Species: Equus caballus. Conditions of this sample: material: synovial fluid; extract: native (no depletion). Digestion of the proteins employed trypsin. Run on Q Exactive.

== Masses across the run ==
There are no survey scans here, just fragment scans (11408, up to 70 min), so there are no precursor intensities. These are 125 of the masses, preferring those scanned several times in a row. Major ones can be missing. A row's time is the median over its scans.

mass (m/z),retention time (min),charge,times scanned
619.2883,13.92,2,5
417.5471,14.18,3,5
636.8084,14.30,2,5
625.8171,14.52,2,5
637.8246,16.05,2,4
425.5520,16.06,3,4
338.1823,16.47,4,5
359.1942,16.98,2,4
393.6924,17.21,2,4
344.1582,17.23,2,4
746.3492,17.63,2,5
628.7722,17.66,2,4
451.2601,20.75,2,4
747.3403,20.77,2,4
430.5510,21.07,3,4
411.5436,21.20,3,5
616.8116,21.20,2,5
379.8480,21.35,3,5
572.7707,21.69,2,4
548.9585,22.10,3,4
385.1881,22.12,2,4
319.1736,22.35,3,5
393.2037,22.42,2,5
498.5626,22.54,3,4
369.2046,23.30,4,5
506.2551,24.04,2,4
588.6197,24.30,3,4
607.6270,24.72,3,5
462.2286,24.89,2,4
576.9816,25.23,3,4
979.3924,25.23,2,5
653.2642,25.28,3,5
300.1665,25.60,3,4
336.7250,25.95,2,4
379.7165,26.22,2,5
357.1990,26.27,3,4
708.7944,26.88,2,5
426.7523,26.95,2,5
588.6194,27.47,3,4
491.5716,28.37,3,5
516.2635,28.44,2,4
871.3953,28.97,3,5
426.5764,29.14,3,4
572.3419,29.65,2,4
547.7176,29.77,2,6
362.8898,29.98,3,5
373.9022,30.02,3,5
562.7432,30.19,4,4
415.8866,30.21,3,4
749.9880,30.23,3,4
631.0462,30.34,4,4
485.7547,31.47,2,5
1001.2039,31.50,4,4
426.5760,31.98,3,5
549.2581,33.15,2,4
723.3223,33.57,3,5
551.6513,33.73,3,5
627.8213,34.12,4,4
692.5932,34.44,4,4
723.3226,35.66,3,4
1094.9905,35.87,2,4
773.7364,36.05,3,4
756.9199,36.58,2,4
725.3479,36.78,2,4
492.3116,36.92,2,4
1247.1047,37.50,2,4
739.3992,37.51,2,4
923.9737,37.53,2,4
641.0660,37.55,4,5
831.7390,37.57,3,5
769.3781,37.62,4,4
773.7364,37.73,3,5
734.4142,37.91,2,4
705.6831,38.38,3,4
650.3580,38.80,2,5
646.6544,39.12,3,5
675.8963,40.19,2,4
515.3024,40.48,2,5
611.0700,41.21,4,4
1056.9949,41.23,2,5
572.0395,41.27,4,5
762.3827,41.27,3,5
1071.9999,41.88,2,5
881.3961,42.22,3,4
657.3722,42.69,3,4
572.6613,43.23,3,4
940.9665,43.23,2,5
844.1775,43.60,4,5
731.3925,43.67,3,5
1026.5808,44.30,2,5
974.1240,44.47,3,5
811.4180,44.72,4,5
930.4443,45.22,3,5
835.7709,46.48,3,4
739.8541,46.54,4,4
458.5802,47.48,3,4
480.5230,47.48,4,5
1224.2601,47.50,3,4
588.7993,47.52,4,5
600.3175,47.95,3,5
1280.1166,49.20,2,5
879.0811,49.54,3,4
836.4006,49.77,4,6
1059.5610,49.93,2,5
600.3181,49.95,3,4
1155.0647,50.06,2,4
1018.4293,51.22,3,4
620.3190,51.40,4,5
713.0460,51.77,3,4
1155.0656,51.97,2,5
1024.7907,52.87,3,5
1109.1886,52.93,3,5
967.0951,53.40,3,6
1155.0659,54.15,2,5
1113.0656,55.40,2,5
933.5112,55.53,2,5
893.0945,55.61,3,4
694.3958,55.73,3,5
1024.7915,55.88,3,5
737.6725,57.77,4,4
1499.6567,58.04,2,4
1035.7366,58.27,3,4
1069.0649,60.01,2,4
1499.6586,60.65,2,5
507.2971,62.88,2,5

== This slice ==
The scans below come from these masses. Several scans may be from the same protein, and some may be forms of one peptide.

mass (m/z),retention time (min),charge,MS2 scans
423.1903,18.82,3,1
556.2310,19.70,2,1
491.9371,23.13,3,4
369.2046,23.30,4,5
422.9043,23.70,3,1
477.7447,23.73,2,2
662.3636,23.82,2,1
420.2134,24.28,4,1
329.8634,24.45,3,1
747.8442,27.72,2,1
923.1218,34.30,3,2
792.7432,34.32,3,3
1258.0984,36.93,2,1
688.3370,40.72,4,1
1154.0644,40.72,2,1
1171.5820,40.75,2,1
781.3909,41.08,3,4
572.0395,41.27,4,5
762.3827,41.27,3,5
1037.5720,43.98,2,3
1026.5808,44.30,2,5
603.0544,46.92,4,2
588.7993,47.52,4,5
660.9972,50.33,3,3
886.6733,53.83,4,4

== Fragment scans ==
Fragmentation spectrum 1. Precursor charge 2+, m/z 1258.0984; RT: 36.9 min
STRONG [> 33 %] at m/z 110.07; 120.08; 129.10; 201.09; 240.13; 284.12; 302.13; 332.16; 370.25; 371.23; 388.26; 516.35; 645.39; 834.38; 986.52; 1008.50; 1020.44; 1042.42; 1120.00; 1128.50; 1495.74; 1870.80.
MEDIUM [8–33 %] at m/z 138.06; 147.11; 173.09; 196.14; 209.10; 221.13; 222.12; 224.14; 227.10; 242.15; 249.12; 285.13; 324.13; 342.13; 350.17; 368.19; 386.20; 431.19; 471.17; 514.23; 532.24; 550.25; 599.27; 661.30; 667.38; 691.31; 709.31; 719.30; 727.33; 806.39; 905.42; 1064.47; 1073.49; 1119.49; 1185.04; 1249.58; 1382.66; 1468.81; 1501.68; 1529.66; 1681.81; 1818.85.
Possible identities:
1. AETFTFHADIC(cam)TLPEDEKQIK, carrying a sodium ion in place of a proton (+21.982 Da) at an undetermined site - 0.90
Explained peaks: y1 at 147.11, y3 at 388.26, y4 at 516.35, y5 at 645.39, y8 at 1008.50, y11 at 1382.66, y12 at 1495.74, y14 at 1681.81, y15 at 1818.85, b2 at 201.09, b3 at 302.13, b5 at 550.25, b7 at 834.38, b8 at 905.42, b9 at 1020.44, b16 at 1870.80, b18²⁺ at 1064.47, b19²⁺ at 1128.50, b20²⁺ at 1185.04, y1-H2O at 129.10, y3-H2O at 370.25, y3-NH3 at 371.23, b3-H2O at 284.12, b4-H2O at 431.19, b5-H2O at 532.24, b19-H2O²⁺ at 1119.49, b19-NH3²⁺ at 1120.00, a2 at 173.09, a7 at 806.39, precursor-NH3²⁺ at 1249.58, internal HA at 209.10, internal TF-CO at 221.13, internal PE at 227.10, internal QI at 242.15, internal TF at 249.12, internal FH at 285.13, internal HAD at 324.13, internal TFT-H2O at 332.16, internal TFT at 350.17, internal EKQ-H2O at 368.19, internal EKQ at 386.20, immonium H at 110.07, immonium F at 120.08

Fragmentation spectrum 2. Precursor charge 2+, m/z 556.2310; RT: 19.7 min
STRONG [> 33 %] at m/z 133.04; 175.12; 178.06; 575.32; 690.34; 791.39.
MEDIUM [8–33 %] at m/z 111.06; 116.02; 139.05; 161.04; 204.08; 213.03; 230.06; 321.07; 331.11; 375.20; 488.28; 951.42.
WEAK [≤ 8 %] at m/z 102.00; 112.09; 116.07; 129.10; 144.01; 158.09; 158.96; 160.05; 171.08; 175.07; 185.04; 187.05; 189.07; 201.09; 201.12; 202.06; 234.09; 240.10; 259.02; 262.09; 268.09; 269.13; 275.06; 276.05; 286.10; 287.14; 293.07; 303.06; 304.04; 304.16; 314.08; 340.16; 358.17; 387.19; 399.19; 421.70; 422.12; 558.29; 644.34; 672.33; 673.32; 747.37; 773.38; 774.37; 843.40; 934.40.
Possible identities:
1. C(cam)C(cam)TDSLAER - 0.99
Explained peaks: y1 at 175.12, y2 at 304.16, y3 at 375.20, y4 at 488.28, y5 at 575.32, y6 at 690.34, y7 at 791.39, y8 at 951.42, b2 at 321.07, b3 at 422.12, y1-NH3 at 158.09, y2-NH3 at 287.14, y3-NH3 at 358.17, y5-NH3 at 558.29, y6-H2O at 672.33, y6-NH3 at 673.32, y7-H2O at 773.38, y7-NH3 at 774.37, y7-H2O²⁺ at 387.19, y8-NH3 at 934.40, b2-H2O at 303.06, a1 at 133.04, a2 at 293.07, internal AE at 201.09, internal SL at 201.12, internal C(cam)T-CO at 234.09, internal C(cam)T at 262.09, immonium R-NH3 at 112.09

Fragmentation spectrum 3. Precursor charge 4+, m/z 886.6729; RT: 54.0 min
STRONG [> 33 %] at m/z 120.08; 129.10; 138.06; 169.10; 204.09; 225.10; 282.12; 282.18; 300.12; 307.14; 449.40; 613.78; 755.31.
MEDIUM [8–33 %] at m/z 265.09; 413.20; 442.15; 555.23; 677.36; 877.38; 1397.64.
Possible identities:
1. SH(cam)C(cam)IAEVKEDDLPSDLPALAADFAEDKEIC(cam)K - 0.30
2. (cam)-SHC(cam)IAEVKEDDLPSDLPALAADFAEDKEIC(cam)K - 0.05
Explained peaks (best match): y2 at 307.14, y5 at 677.36, b2 at 282.12, b3 at 442.15, b4 at 555.23, b6 at 755.31, b10²⁺ at 613.78, b15²⁺ at 877.38, y1-H2O at 129.10, internal LPA at 282.18, internal PSD at 300.12, internal DLPS at 413.20, immonium F at 120.08

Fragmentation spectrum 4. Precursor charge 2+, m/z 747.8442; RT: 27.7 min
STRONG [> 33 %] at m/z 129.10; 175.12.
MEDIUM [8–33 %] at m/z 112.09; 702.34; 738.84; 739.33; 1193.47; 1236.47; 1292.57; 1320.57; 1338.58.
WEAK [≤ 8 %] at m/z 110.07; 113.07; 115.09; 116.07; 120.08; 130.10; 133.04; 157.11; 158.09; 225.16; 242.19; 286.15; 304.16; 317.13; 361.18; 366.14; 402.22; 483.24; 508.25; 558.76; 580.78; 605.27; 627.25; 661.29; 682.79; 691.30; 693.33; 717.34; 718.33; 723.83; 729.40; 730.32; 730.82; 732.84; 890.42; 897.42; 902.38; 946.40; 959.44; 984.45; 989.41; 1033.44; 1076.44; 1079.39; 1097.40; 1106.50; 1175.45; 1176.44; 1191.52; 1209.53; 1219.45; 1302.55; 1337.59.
Possible identities: not identified

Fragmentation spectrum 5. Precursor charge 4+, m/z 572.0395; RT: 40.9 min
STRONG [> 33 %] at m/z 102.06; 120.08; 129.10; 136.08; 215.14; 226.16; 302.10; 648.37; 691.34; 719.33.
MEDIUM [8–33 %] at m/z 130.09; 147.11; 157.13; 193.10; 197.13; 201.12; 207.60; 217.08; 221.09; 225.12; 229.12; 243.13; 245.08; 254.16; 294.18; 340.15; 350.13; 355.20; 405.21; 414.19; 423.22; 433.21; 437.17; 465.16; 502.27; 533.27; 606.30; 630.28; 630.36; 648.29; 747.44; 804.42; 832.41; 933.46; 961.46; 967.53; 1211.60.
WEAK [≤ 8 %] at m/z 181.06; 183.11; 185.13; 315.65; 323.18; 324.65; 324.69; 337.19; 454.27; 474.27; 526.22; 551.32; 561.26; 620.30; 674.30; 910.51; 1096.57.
Possible identities:
1. RPC(cam)FSALELDEGYVPKEFK - 0.99
Explained peaks: y1 at 147.11, y2 at 294.18, y3 at 423.22, y4 at 551.32, y5 at 648.37, y5²⁺ at 324.69, y6 at 747.44, y7 at 910.51, y8 at 967.53, y8³⁺ at 323.18, y9 at 1096.57, y10 at 1211.60, y10²⁺ at 606.30, b2 at 254.16, b3 at 414.19, b3²⁺ at 207.60, b4 at 561.26, b5 at 648.29, b5²⁺ at 324.65, b6 at 719.33, b7 at 832.41, b8 at 961.46, y1-H2O at 129.10, y1-NH3 at 130.09, y3-H2O at 405.21, y5-H2O at 630.36, b5-H2O at 630.28, b5-H2O²⁺ at 315.65, a4 at 533.27, a5 at 620.30, a6 at 691.34, a7 at 804.42, a8 at 933.46, internal AL-CO at 157.13, internal AL at 185.13, internal GY-CO at 193.10, internal VP at 197.13, internal LD-CO at 201.12, internal LE-CO at 215.14, internal DE-CO at 217.08, internal GY at 221.09, internal LE-H2O at 225.12, internal PK at 226.16, internal LD at 229.12, internal LE at 243.13, internal DE at 245.08, internal DEG at 302.10, internal PKE-H2O at 337.19, internal EGY at 350.13, internal PKE at 355.20, internal VPKE at 454.27, internal DEGY at 465.16, internal PKEF at 502.27, immonium E at 102.06, immonium F at 120.08, immonium Y at 136.08

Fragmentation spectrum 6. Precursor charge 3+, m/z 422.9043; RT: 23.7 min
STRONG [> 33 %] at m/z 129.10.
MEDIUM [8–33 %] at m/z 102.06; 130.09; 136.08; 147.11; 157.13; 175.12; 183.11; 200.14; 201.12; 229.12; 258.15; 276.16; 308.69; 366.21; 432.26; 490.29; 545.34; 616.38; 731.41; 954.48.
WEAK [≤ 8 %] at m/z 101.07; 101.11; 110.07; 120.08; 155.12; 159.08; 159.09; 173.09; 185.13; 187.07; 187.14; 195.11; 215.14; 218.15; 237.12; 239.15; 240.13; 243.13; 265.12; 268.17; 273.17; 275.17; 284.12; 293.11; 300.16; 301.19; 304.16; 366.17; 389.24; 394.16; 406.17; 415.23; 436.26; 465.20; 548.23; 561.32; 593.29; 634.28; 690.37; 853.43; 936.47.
Possible identities:
1. IAKTYEATLEK - 0.99
Explained peaks: y1 at 147.11, y2 at 276.16, y3 at 389.24, y4 at 490.29, y5 at 561.32, y6 at 690.37, y7 at 853.43, y8 at 954.48, b2 at 185.13, y1-H2O at 129.10, y1-NH3 at 130.09, y2-H2O at 258.15, y8-H2O at 936.47, a2 at 157.13, internal AKT at 301.19, internal TYE at 394.16, internal TYEA at 465.20, immonium K at 101.11, immonium E at 102.06, immonium Y at 136.08

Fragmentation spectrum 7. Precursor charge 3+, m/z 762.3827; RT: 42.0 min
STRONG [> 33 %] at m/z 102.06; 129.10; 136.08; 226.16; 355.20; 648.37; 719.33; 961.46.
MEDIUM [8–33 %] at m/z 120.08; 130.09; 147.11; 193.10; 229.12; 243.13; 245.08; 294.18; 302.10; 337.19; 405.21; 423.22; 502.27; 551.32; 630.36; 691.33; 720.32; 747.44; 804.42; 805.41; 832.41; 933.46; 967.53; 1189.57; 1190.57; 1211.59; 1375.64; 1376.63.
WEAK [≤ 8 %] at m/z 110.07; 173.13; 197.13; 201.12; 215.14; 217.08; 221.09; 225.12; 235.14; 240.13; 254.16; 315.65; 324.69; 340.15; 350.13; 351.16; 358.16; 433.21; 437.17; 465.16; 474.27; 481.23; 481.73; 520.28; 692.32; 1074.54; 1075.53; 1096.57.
Same neutral mass as scan 5, at another charge. Shared peaks include that scan's y3, y4, y5, y5²⁺, y6, y8, y9 and y10.
Possible identities:
1. RPC(cam)FSALELDEGYVPKEFK - 0.99
Explained peaks: y1 at 147.11, y2 at 294.18, y3 at 423.22, y4 at 551.32, y5 at 648.37, y5²⁺ at 324.69, y6 at 747.44, y8 at 967.53, y9 at 1096.57, y10 at 1211.59, b2 at 254.16, b6 at 719.33, b7 at 832.41, b8 at 961.46, b8²⁺ at 481.23, b9 at 1074.54, b10 at 1189.57, b12 at 1375.64, y1-H2O at 129.10, y1-NH3 at 130.09, y3-H2O at 405.21, y5-H2O at 630.36, b5-H2O²⁺ at 315.65, b6-H2O²⁺ at 351.16, a6 at 691.33, a7 at 804.42, a8 at 933.46, internal GY-CO at 193.10, internal VP at 197.13, internal LD-CO at 201.12, internal LE-CO at 215.14, internal DE-CO at 217.08, internal GY at 221.09, internal LE-H2O at 225.12, internal PK at 226.16, internal LD at 229.12, internal LE at 243.13, internal DE at 245.08, internal DEG at 302.10, internal PKE-H2O at 337.19, internal ELD-H2O at 340.15, internal EGY at 350.13, internal PKE at 355.20, internal ELD at 358.16, internal DEGY at 465.16, internal PKEF at 502.27, immonium E at 102.06, immonium F at 120.08, immonium Y at 136.08, b8²⁺ M+1 at 481.73, b9 M+1 at 1075.53, b10 M+1 at 1190.57

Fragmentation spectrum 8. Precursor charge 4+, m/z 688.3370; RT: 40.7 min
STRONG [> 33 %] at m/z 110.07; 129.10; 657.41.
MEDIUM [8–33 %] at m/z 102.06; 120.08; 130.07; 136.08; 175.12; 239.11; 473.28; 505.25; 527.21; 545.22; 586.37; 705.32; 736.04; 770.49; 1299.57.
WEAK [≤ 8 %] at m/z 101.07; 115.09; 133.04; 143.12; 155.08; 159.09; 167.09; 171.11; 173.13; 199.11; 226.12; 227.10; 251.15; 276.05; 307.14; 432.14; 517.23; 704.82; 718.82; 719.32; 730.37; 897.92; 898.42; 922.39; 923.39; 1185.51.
Possible identities:
1. C(pyrocam)C(cam)KLPESERLPC(cam)SENHLALALNR - 0.40
Explained peaks: y1 at 175.12, y4 at 473.28, y5 at 586.37, y6 at 657.41, y7 at 770.49, y19³⁺ at 736.04, b3 at 432.14, b4 at 545.22, b15²⁺ at 922.39, b4-H2O at 527.21, a2 at 276.05, a4 at 517.23, internal PE-CO at 199.11, internal PE at 227.10, internal HL at 251.15, immonium E at 102.06, immonium H at 110.07, immonium C(cam) at 133.04

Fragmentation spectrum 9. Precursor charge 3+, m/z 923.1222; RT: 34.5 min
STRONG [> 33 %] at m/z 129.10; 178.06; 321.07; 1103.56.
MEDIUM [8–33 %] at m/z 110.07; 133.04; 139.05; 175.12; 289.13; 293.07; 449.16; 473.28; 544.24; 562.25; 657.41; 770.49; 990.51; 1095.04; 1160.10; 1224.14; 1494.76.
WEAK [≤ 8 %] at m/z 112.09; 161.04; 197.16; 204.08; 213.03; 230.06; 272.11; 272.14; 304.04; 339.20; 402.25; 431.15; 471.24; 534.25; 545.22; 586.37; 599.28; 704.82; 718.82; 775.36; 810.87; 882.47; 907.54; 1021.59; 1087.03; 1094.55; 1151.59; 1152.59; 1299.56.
Possible identities:
1. C(cam)C(cam)KLPESERLPC(cam)SENHLALALNR - 0.99
Explained peaks: y1 at 175.12, y3 at 402.25, y4 at 473.28, y5 at 586.37, y6 at 657.41, y7 at 770.49, y8 at 907.54, y9 at 1021.59, y13 at 1494.76, y15²⁺ at 882.47, y17²⁺ at 990.51, y19²⁺ at 1103.56, y20²⁺ at 1160.10, y21²⁺ at 1224.14, b2 at 321.07, b3 at 449.16, b4 at 562.25, y2-NH3 at 272.14, y19-H2O²⁺ at 1094.55, y19-NH3²⁺ at 1095.04, y20-NH3²⁺ at 1151.59, b3-H2O at 431.15, b4-H2O at 544.24, b4-NH3 at 545.22, a1 at 133.04, a2 at 293.07, a4 at 534.25, internal C(cam)K at 289.13, internal PESER at 599.28, immonium H at 110.07, immonium R-NH3 at 112.09

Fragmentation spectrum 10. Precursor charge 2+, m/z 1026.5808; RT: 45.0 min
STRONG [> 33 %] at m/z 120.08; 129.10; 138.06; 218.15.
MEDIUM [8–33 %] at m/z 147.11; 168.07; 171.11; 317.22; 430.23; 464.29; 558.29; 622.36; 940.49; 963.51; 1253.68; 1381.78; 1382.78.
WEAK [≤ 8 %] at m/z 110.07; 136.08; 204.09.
Possible identities:
1. ATKEQLKTVLGNFSAFVAK - 0.99
Explained peaks: y1 at 147.11, y2 at 218.15, y3 at 317.22, y4 at 464.29, y6 at 622.36, y9 at 940.49, y12 at 1253.68, y13 at 1381.78, b4 at 430.23, b5 at 558.29, y1-H2O at 129.10, internal LG at 171.11, immonium F at 120.08, y13 M+1 at 1382.78

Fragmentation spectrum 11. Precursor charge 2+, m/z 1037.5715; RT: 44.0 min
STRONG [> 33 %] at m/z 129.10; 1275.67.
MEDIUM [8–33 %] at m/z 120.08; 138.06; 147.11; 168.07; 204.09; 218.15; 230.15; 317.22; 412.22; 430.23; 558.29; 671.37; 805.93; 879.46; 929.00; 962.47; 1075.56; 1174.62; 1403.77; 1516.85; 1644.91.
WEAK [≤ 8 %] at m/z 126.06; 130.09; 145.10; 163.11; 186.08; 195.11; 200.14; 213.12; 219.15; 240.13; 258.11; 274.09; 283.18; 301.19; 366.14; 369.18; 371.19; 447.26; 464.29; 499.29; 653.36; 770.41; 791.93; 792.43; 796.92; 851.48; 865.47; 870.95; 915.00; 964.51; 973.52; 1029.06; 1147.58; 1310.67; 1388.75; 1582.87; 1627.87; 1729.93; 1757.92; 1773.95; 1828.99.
Possible identities: no peptide assigned

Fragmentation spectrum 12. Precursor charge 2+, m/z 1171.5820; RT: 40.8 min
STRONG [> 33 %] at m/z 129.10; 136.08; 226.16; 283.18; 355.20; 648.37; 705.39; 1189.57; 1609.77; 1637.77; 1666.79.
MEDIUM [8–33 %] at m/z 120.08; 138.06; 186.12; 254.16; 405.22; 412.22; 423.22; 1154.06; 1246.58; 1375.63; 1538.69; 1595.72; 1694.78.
Possible identities: no confident match

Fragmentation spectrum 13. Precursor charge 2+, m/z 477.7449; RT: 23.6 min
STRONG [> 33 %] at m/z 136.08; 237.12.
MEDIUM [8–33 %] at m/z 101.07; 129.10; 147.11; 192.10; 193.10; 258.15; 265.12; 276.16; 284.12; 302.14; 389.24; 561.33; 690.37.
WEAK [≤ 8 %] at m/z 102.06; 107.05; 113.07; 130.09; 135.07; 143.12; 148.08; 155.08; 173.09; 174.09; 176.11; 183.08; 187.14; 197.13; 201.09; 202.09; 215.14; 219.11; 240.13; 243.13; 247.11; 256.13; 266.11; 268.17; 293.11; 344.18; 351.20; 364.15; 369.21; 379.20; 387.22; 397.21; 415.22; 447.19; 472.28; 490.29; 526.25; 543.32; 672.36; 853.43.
Relative to scan 6, this peptide measures about 312.22 Da lighter. The peaks in common include that scan's y1, y2, y3, y4, y5, y6 and y7.
Possible identities:
1. TYEATLEK - 0.99
Explained peaks: y1 at 147.11, y2 at 276.16, y3 at 389.24, y4 at 490.29, y5 at 561.33, y6 at 690.37, y7 at 853.43, b2 at 265.12, y1-H2O at 129.10, y1-NH3 at 130.09, y2-H2O at 258.15, y4-H2O at 472.28, y5-H2O at 543.32, y6-H2O at 672.36, b2-H2O at 247.11, b4-H2O at 447.19, a2 at 237.12, internal AT-H2O at 155.08, internal AT at 173.09, internal EA-H2O at 183.08, internal TL-CO at 187.14, internal TL-H2O at 197.13, internal EA at 201.09, internal TL at 215.14, internal LE at 243.13, internal EAT-H2O at 284.12, internal YE at 293.11, internal EAT at 302.14, internal TLE at 344.18, internal YEA at 364.15, internal EATL at 415.22, immonium E at 102.06, immonium Y at 136.08

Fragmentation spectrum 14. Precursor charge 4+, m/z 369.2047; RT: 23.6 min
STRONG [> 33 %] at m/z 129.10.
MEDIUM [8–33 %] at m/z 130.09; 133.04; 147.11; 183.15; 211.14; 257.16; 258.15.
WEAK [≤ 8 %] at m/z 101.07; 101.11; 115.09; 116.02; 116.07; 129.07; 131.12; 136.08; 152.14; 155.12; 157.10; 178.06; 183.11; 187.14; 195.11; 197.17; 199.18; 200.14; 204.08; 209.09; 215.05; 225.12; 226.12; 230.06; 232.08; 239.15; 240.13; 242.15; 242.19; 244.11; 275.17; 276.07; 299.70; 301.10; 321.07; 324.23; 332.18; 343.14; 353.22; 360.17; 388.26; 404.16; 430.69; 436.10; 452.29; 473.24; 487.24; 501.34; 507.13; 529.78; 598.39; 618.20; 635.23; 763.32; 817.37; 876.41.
Possible identities:
1. LKAC(cam)C(cam)DKPLLQK - 0.99
Explained peaks: y1 at 147.11, y2 at 275.17, y3 at 388.26, y4 at 501.34, y5 at 598.39, y5²⁺ at 299.70, b2 at 242.19, b7 at 876.41, b8²⁺ at 487.24, y1-H2O at 129.10, y1-NH3 at 130.09, y2-H2O at 257.16, y2-NH3 at 258.15, internal PLL at 324.23, internal KAC(cam) at 360.17, internal C(cam)DK at 404.16, internal C(cam)C(cam)D at 436.10, internal PLLQ at 452.29, internal AC(cam)C(cam)D at 507.13, immonium Q at 101.07, immonium K at 101.11, immonium C(cam) at 133.04

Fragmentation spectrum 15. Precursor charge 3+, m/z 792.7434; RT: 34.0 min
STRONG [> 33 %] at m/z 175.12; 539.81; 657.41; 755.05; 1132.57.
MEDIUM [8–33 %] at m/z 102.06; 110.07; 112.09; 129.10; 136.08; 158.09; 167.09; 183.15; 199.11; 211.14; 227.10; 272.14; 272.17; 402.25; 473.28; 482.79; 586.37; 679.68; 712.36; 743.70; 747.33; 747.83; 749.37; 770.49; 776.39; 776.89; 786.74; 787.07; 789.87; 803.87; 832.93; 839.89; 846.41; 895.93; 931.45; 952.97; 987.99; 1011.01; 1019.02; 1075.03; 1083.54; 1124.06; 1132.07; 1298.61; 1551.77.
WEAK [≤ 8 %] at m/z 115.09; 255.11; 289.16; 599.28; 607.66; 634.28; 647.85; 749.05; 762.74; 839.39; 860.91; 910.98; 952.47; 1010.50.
Against scan 9, the neutral mass is about 391.14 Da lighter. Recurring here: scan 9's y1, y3, y4, y5, y6 and y7.
Possible identities:
1. LPESERLPC(cam)SENH(cam)LALALNR - 0.90
Explained peaks: y1 at 175.12, y2 at 289.16, y3 at 402.25, y4 at 473.28, y5 at 586.37, y6 at 657.41, y7 at 770.49, y8²⁺ at 482.79, y9²⁺ at 539.81, y11²⁺ at 647.85, y13 at 1551.77, y13²⁺ at 776.39, y14²⁺ at 832.93, y15²⁺ at 910.98, y17²⁺ at 1019.02, y17³⁺ at 679.68, y18²⁺ at 1083.54, y19²⁺ at 1132.07, y19³⁺ at 755.05, b2 at 211.14, b6 at 712.36, b11 at 1298.61, b13²⁺ at 803.87, b15²⁺ at 895.93, b16²⁺ at 952.47, b17²⁺ at 987.99, y1-NH3 at 158.09, y2-NH3 at 272.14, y17-NH3²⁺ at 1010.50, y18-NH3²⁺ at 1075.03, a2 at 183.15, precursor-H2O³⁺ at 786.74, precursor-NH3³⁺ at 787.07, internal PE-CO at 199.11, internal PE at 227.10, internal PESER at 599.28, immonium E at 102.06, immonium H at 110.07, immonium R-NH3 at 112.09, y13²⁺ M+1 at 776.89, b16²⁺ M+1 at 952.97, y17-NH3²⁺ M+1 at 1011.01, y19²⁺ M+1 at 1132.57

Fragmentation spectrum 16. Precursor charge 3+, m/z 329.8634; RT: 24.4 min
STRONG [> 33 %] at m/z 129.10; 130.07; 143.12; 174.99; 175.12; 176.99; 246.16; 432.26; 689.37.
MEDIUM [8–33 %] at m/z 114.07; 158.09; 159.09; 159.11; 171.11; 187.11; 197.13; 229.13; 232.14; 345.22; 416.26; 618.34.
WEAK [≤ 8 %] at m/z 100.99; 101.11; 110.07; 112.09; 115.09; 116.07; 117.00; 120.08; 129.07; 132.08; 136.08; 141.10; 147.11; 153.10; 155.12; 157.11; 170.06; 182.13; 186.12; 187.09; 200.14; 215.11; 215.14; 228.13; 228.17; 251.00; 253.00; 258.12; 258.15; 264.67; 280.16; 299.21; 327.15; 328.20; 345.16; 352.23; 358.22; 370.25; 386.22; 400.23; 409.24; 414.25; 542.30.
Possible identities:
1. AVKAWSVAR - 0.99
Explained peaks: y1 at 175.12, y2 at 246.16, y3 at 345.22, y4 at 432.26, y5 at 618.34, y6 at 689.37, y7²⁺ at 409.24, b2 at 171.11, b3 at 299.21, b4 at 370.25, y1-H2O at 157.11, y1-NH3 at 158.09, y2-NH3 at 229.13, y3-NH3 at 328.20, y4-H2O at 414.25, y7-H2O²⁺ at 400.23, b2-H2O at 153.10, b3-H2O²⁺ at 141.10, b4-H2O at 352.23, a2 at 143.12, internal SV-CO at 159.11, internal SV at 187.11, internal KA at 200.14, internal VK at 228.17, internal AW at 258.12, internal SVA at 258.15, internal AWS-H2O at 327.15, internal AWS at 345.16, internal KAW at 386.22, immonium K at 101.11, immonium R-NH3 at 112.09, immonium W at 159.09

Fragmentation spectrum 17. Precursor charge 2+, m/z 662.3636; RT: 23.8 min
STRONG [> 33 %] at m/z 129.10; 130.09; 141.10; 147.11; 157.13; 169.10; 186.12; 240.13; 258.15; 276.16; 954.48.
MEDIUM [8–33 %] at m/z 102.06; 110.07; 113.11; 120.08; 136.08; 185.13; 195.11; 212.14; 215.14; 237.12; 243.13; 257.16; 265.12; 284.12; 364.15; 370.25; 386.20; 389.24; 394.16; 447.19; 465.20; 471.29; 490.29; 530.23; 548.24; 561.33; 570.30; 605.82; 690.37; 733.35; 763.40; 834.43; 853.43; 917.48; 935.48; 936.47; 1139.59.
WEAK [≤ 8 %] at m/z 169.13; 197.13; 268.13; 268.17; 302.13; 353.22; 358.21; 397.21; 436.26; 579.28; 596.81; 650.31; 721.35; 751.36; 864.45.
Compared with scan 6, the neutral mass is about 57.02 Da heavier. Recurring here: that scan's y1, y2, y3, y4, y5, y6, y7 and y8.
Possible identities:
1. IAK(cam)TYEATLEK - 0.90
Explained peaks: y1 at 147.11, y2 at 276.16, y3 at 389.24, y4 at 490.29, y5 at 561.33, y6 at 690.37, y7 at 853.43, y8 at 954.48, y9 at 1139.59, y9²⁺ at 570.30, y10²⁺ at 605.82, b2 at 185.13, b3 at 370.25, b4 at 471.29, b6 at 763.40, b7 at 834.43, b8 at 935.48, y1-H2O at 129.10, y1-NH3 at 130.09, y2-H2O at 258.15, y8-H2O at 936.47, y10-H2O²⁺ at 596.81, b3-NH3 at 353.22, b8-H2O at 917.48, a2 at 157.13, internal TL-H2O at 197.13, internal TL at 215.14, internal TY-CO at 237.12, internal LE at 243.13, internal AK(cam) at 257.16, internal TY at 265.12, internal EAT-H2O at 284.12, internal EAT at 302.13, internal AK(cam)T at 358.21, internal YEA at 364.15, internal TYE at 394.16, internal TYEA at 465.20, internal K(cam)TYE at 579.28, immonium E at 102.06, immonium Y at 136.08

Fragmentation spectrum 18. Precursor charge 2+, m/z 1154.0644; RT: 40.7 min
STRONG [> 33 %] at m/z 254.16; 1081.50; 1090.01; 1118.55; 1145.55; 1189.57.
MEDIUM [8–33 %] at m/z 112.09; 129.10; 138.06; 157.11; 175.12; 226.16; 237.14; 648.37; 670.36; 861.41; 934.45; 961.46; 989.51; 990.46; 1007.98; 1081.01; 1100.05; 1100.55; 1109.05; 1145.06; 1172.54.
Possible identities:
1. RPC(cam)FSALELDEGYVPKEFK with a sodium ion in place of a proton (+21.982 Da) (unlocalised) - 0.40
Explained peaks: y5 at 670.36, y8 at 989.51, y9 at 1118.55, b2 at 254.16, b8 at 961.46, b10 at 1189.57, b18²⁺ at 1081.01, y1-H2O at 129.10, y9-H2O at 1100.55, b2-NH3 at 237.14, b10-NH3 at 1172.54, precursor-H2O²⁺ at 1145.06, precursor-NH3²⁺ at 1145.55, internal PK at 226.16, immonium R-NH3 at 112.09

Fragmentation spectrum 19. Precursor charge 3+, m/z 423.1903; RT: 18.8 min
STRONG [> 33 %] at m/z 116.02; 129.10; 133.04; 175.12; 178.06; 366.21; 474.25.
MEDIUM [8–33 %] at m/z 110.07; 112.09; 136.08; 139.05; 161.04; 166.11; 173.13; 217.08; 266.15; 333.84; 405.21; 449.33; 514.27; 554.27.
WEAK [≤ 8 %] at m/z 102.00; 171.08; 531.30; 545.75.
Possible identities:
1. C(cam)C(cam)TDSLAERR - 0.99
Explained peaks: y1 at 175.12, y2²⁺ at 166.11, y4 at 531.30, y4²⁺ at 266.15, y6²⁺ at 366.21, y8²⁺ at 474.25, y9²⁺ at 554.27, y4-NH3 at 514.27, y9-NH3²⁺ at 545.75, a1 at 133.04, internal TD at 217.08, immonium R-NH3 at 112.09

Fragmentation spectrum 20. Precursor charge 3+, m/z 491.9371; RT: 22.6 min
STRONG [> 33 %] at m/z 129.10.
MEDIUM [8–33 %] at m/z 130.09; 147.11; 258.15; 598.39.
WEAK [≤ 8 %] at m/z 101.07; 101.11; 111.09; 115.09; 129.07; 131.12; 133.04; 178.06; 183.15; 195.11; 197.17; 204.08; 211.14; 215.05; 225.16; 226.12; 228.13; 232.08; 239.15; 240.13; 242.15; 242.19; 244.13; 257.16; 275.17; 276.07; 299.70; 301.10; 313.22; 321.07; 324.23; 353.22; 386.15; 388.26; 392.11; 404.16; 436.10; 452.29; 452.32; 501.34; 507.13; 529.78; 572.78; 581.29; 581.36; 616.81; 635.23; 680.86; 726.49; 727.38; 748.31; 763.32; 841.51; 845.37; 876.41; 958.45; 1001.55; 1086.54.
The same neutral mass as scan 14, at another charge. Recurring here: that scan's b2, b7, y1, y2, y3, y4, y5 and y5²⁺.
Possible identities:
1. LKAC(cam)C(cam)DKPLLQK - 0.99
Explained peaks: y1 at 147.11, y2 at 275.17, y3 at 388.26, y4 at 501.34, y5 at 598.39, y5²⁺ at 299.70, y6 at 726.49, y7 at 841.51, y8 at 1001.55, y9²⁺ at 581.29, y10²⁺ at 616.81, y11²⁺ at 680.86, b2 at 242.19, b3 at 313.22, b6 at 748.31, b7 at 876.41, b9 at 1086.54, y1-H2O at 129.10, y1-NH3 at 130.09, y2-H2O at 257.16, y2-NH3 at 258.15, y5-NH3 at 581.36, y9-NH3²⁺ at 572.78, b2-NH3 at 225.16, internal PLL at 324.23, internal AC(cam)C(cam) at 392.11, internal C(cam)DK at 404.16, internal C(cam)C(cam)D at 436.10, internal PLLQ at 452.29, internal KPLL at 452.32, internal AC(cam)C(cam)D at 507.13, immonium Q at 101.07, immonium K at 101.11, immonium C(cam) at 133.04

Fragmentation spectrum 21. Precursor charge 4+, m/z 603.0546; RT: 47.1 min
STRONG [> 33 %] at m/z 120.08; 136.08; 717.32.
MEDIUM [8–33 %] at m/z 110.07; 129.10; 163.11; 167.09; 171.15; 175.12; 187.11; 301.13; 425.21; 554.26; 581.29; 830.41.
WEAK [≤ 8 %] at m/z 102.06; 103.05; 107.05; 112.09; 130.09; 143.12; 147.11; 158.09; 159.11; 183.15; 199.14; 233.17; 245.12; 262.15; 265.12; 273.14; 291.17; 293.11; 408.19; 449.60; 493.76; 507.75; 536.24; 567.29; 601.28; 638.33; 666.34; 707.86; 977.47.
Possible identities:
1. HYK(cam)DAKDVFLGTFLYEYSR - 0.30
2. (cam)-HYKDAKDVFLGTFLYEYSR - 0.20
3. HYKD(cam)AKDVFLGTFLYEYSR - 0.15
Explained peaks (best match): y1 at 175.12, y2 at 262.15, y3 at 425.21, y4 at 554.26, y5 at 717.32, y6 at 830.41, y7 at 977.47, b2 at 301.13, b4 at 601.28, b8²⁺ at 507.75, b9²⁺ at 581.29, b11²⁺ at 666.34, y1-NH3 at 158.09, y2-NH3 at 245.12, y3-NH3 at 408.19, y4-H2O at 536.24, b12-H2O²⁺ at 707.86, a2 at 273.14, internal YE-CO at 265.12, internal YE at 293.11, immonium E at 102.06, immonium H at 110.07, immonium R-NH3 at 112.09, immonium F at 120.08, immonium Y at 136.08

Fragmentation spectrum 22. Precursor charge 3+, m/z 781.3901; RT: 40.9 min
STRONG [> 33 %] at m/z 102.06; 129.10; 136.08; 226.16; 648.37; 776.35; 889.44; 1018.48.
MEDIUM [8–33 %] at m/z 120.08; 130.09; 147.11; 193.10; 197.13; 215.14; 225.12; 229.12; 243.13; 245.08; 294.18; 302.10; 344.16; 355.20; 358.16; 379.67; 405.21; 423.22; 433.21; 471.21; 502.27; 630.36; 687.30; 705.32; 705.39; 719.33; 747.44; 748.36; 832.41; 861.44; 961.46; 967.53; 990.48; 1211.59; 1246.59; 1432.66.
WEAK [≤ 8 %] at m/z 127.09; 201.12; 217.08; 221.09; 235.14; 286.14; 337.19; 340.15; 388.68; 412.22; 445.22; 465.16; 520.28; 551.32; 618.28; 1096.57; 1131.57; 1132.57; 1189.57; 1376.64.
Relative to scan 5, the neutral mass is about 57.02 Da heavier. The peaks in common include that scan's y2, y3, y4, y5, y6, y8, y9 and y10. Shifted by that mass: scan 5's b3 to 471.21, b4 to 618.28, b5 to 705.32, b6 to 776.35, b7 to 889.44.
Possible identities:
1. (cam)-RPC(cam)FSALELDEGYVPKEFK - 0.65
Explained peaks: y1 at 147.11, y2 at 294.18, y3 at 423.22, y4 at 551.32, y5 at 648.37, y6 at 747.44, y8 at 967.53, y9 at 1096.57, y10 at 1211.59, b3 at 471.21, b4 at 618.28, b5 at 705.32, b6 at 776.35, b6²⁺ at 388.68, b7 at 889.44, b7²⁺ at 445.22, b8 at 1018.48, b9 at 1131.57, b10 at 1246.59, b12 at 1432.66, y1-H2O at 129.10, y1-NH3 at 130.09, y3-H2O at 405.21, y5-H2O at 630.36, b5-H2O at 687.30, b5-H2O²⁺ at 344.16, b6-H2O²⁺ at 379.67, a6 at 748.36, a7 at 861.44, a8 at 990.48, internal GY-CO at 193.10, internal VP at 197.13, internal LD-CO at 201.12, internal LE-CO at 215.14, internal DE-CO at 217.08, internal GY at 221.09, internal LE-H2O at 225.12, internal PK at 226.16, internal LD at 229.12, internal LE at 243.13, internal DE at 245.08, internal DEG at 302.10, internal PKE-H2O at 337.19, internal ELD-H2O at 340.15, internal PKE at 355.20, internal ELD at 358.16, internal DEGY at 465.16, internal PKEF at 502.27, immonium E at 102.06, immonium F at 120.08, immonium Y at 136.08, b9 M+1 at 1132.57

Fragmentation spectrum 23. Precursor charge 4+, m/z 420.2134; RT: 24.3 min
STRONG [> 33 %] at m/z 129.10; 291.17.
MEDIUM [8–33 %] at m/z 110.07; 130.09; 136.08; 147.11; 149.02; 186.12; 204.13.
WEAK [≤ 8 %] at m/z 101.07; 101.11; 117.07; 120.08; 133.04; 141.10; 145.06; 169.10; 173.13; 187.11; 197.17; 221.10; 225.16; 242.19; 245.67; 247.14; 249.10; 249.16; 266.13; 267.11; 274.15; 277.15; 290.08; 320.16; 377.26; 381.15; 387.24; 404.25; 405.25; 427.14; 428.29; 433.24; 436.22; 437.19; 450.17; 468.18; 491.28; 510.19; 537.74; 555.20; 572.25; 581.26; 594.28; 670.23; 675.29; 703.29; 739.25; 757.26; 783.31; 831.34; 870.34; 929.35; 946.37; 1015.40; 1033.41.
Possible identities:
1. YIC(cam)EHQDSISGKLK - 0.99
Explained peaks: y1 at 147.11, b2 at 277.15, b3 at 437.19, b5 at 703.29, b6 at 831.34, b7 at 946.37, b8 at 1033.41, y1-H2O at 129.10, y1-NH3 at 130.09, y2-H2O at 242.19, y4-NH3 at 428.29, b7-NH3 at 929.35, b8-H2O at 1015.40, a2 at 249.16, a5 at 675.29, internal HQD at 381.15, internal C(cam)EH at 427.14, internal HQDS at 468.18, internal EHQD at 510.19, internal C(cam)EHQ at 555.20, immonium Q at 101.07, immonium K at 101.11, immonium H at 110.07, immonium C(cam) at 133.04, immonium Y at 136.08

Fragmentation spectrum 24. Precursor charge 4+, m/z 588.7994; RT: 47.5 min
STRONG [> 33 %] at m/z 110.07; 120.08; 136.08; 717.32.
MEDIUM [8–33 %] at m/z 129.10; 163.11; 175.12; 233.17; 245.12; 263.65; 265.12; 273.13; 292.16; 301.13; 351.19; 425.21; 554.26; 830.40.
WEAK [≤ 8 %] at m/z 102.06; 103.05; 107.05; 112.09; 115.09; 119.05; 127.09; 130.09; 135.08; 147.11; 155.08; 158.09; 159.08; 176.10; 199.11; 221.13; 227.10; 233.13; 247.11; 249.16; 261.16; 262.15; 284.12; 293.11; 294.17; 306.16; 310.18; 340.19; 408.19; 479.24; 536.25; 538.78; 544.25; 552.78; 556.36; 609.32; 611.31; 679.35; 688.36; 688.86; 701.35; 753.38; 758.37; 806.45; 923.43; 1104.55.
Possible identities:
1. HYKDAKDVFLGTFLYEYSR - 0.99
Explained peaks: y1 at 175.12, y2 at 262.15, y3 at 425.21, y4 at 554.26, y5 at 717.32, y6 at 830.40, b2 at 301.13, b4 at 544.25, b8²⁺ at 479.24, b9 at 1104.55, b9²⁺ at 552.78, b10²⁺ at 609.32, b12²⁺ at 688.36, y1-NH3 at 158.09, y2-NH3 at 245.12, y3-NH3 at 408.19, y4-H2O at 536.25, b12-H2O²⁺ at 679.35, a2 at 273.13, internal GT at 159.08, internal FL-CO at 233.17, internal FL at 261.16, internal YE-CO at 265.12, internal YE at 293.11, immonium E at 102.06, immonium H at 110.07, immonium R-NH3 at 112.09, immonium F at 120.08, immonium Y at 136.08, b12²⁺ M+1 at 688.86

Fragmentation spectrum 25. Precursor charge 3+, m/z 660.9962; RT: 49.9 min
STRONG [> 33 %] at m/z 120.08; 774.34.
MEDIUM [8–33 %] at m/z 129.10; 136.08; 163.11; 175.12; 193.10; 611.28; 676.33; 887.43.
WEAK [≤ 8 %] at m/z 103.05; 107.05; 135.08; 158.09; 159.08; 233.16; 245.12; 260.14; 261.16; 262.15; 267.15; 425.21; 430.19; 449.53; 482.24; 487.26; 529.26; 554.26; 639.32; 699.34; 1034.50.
Against scan 24, this peptide measures about 371.20 Da lighter. Recurring here: that scan's y1, y2 and y3.
Possible identities:
1. DAKDVFLGTFLYE(cam)YSR - 0.70
Explained peaks: y1 at 175.12, y2 at 262.15, y3 at 425.21, y4 at 611.28, y5 at 774.34, y6 at 887.43, y7 at 1034.50, b4 at 430.19, b5 at 529.26, b6 at 676.33, y1-NH3 at 158.09, y2-NH3 at 245.12, a2 at 159.08, internal FL-CO at 233.16, internal FL at 261.16, immonium F at 120.08, immonium Y at 136.08

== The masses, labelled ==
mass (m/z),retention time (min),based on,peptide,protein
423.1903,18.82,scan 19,C(cam)C(cam)TDSLAERR,ALB
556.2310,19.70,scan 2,C(cam)C(cam)TDSLAER,ALB
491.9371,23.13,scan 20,LKAC(cam)C(cam)DKPLLQK,ALB
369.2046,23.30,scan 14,LKAC(cam)C(cam)DKPLLQK,ALB
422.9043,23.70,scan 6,IAKTYEATLEK,ALB
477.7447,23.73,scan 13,TYEATLEK,ALB
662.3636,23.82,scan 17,IAK(cam)TYEATLEK,ALB
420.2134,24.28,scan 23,YIC(cam)EHQDSISGKLK,ALB
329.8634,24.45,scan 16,AVKAWSVAR,ALB
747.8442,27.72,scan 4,unknown,-
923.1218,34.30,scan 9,C(cam)C(cam)KLPESERLPC(cam)SENHLALALNR,ALB
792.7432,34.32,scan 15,LPESERLPC(cam)SENH(cam)LALALNR,ALB
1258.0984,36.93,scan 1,"AETFTFHADIC(cam)TLPEDEKQIK and a sodium ion in place of a proton (+21.982 Da), position not fixed by the fragments",ALB
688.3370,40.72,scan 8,C(pyrocam)C(cam)KLPESERLPC(cam)SENHLALALNR (only a guess),"ALB, if the peptide is right"
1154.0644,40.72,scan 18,RPC(cam)FSALELDEGYVPKEFK + a sodium ion in place of a proton (+21.982 Da) (site open) (only a guess),"ALB, if the peptide is right"
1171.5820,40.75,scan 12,unknown,-
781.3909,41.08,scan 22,(cam)-RPC(cam)FSALELDEGYVPKEFK (uncertain),"ALB, if the peptide is right"
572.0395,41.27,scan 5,RPC(cam)FSALELDEGYVPKEFK,ALB
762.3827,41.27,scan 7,RPC(cam)FSALELDEGYVPKEFK,ALB
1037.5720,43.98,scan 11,unknown,-
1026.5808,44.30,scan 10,ATKEQLKTVLGNFSAFVAK,ALB
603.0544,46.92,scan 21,HYK(cam)DAKDVFLGTFLYEYSR (only a guess),"ALB, if the peptide is right"
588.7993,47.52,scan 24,HYKDAKDVFLGTFLYEYSR,ALB
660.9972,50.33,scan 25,DAKDVFLGTFLYE(cam)YSR (uncertain),"ALB, if the peptide is right"
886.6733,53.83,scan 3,SH(cam)C(cam)IAEVKEDDLPSDLPALAADFAEDKEIC(cam)K (only a guess),"ALB, if the peptide is right"

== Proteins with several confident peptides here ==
- Scans 1, 2, 5, 6, 7, 9, 10, 13, 14, 15, 16, 17, 19, 20, 23 and 24: 13 peptides of Albumin (ALB, P35747). These scans cover residues 233-241, 286-309, 341-359, 372-382, 460-482, 499-547 and 562-580 of its 607 residues. Scans 3, 8, 18, 21, 22 and 25 may belong here too.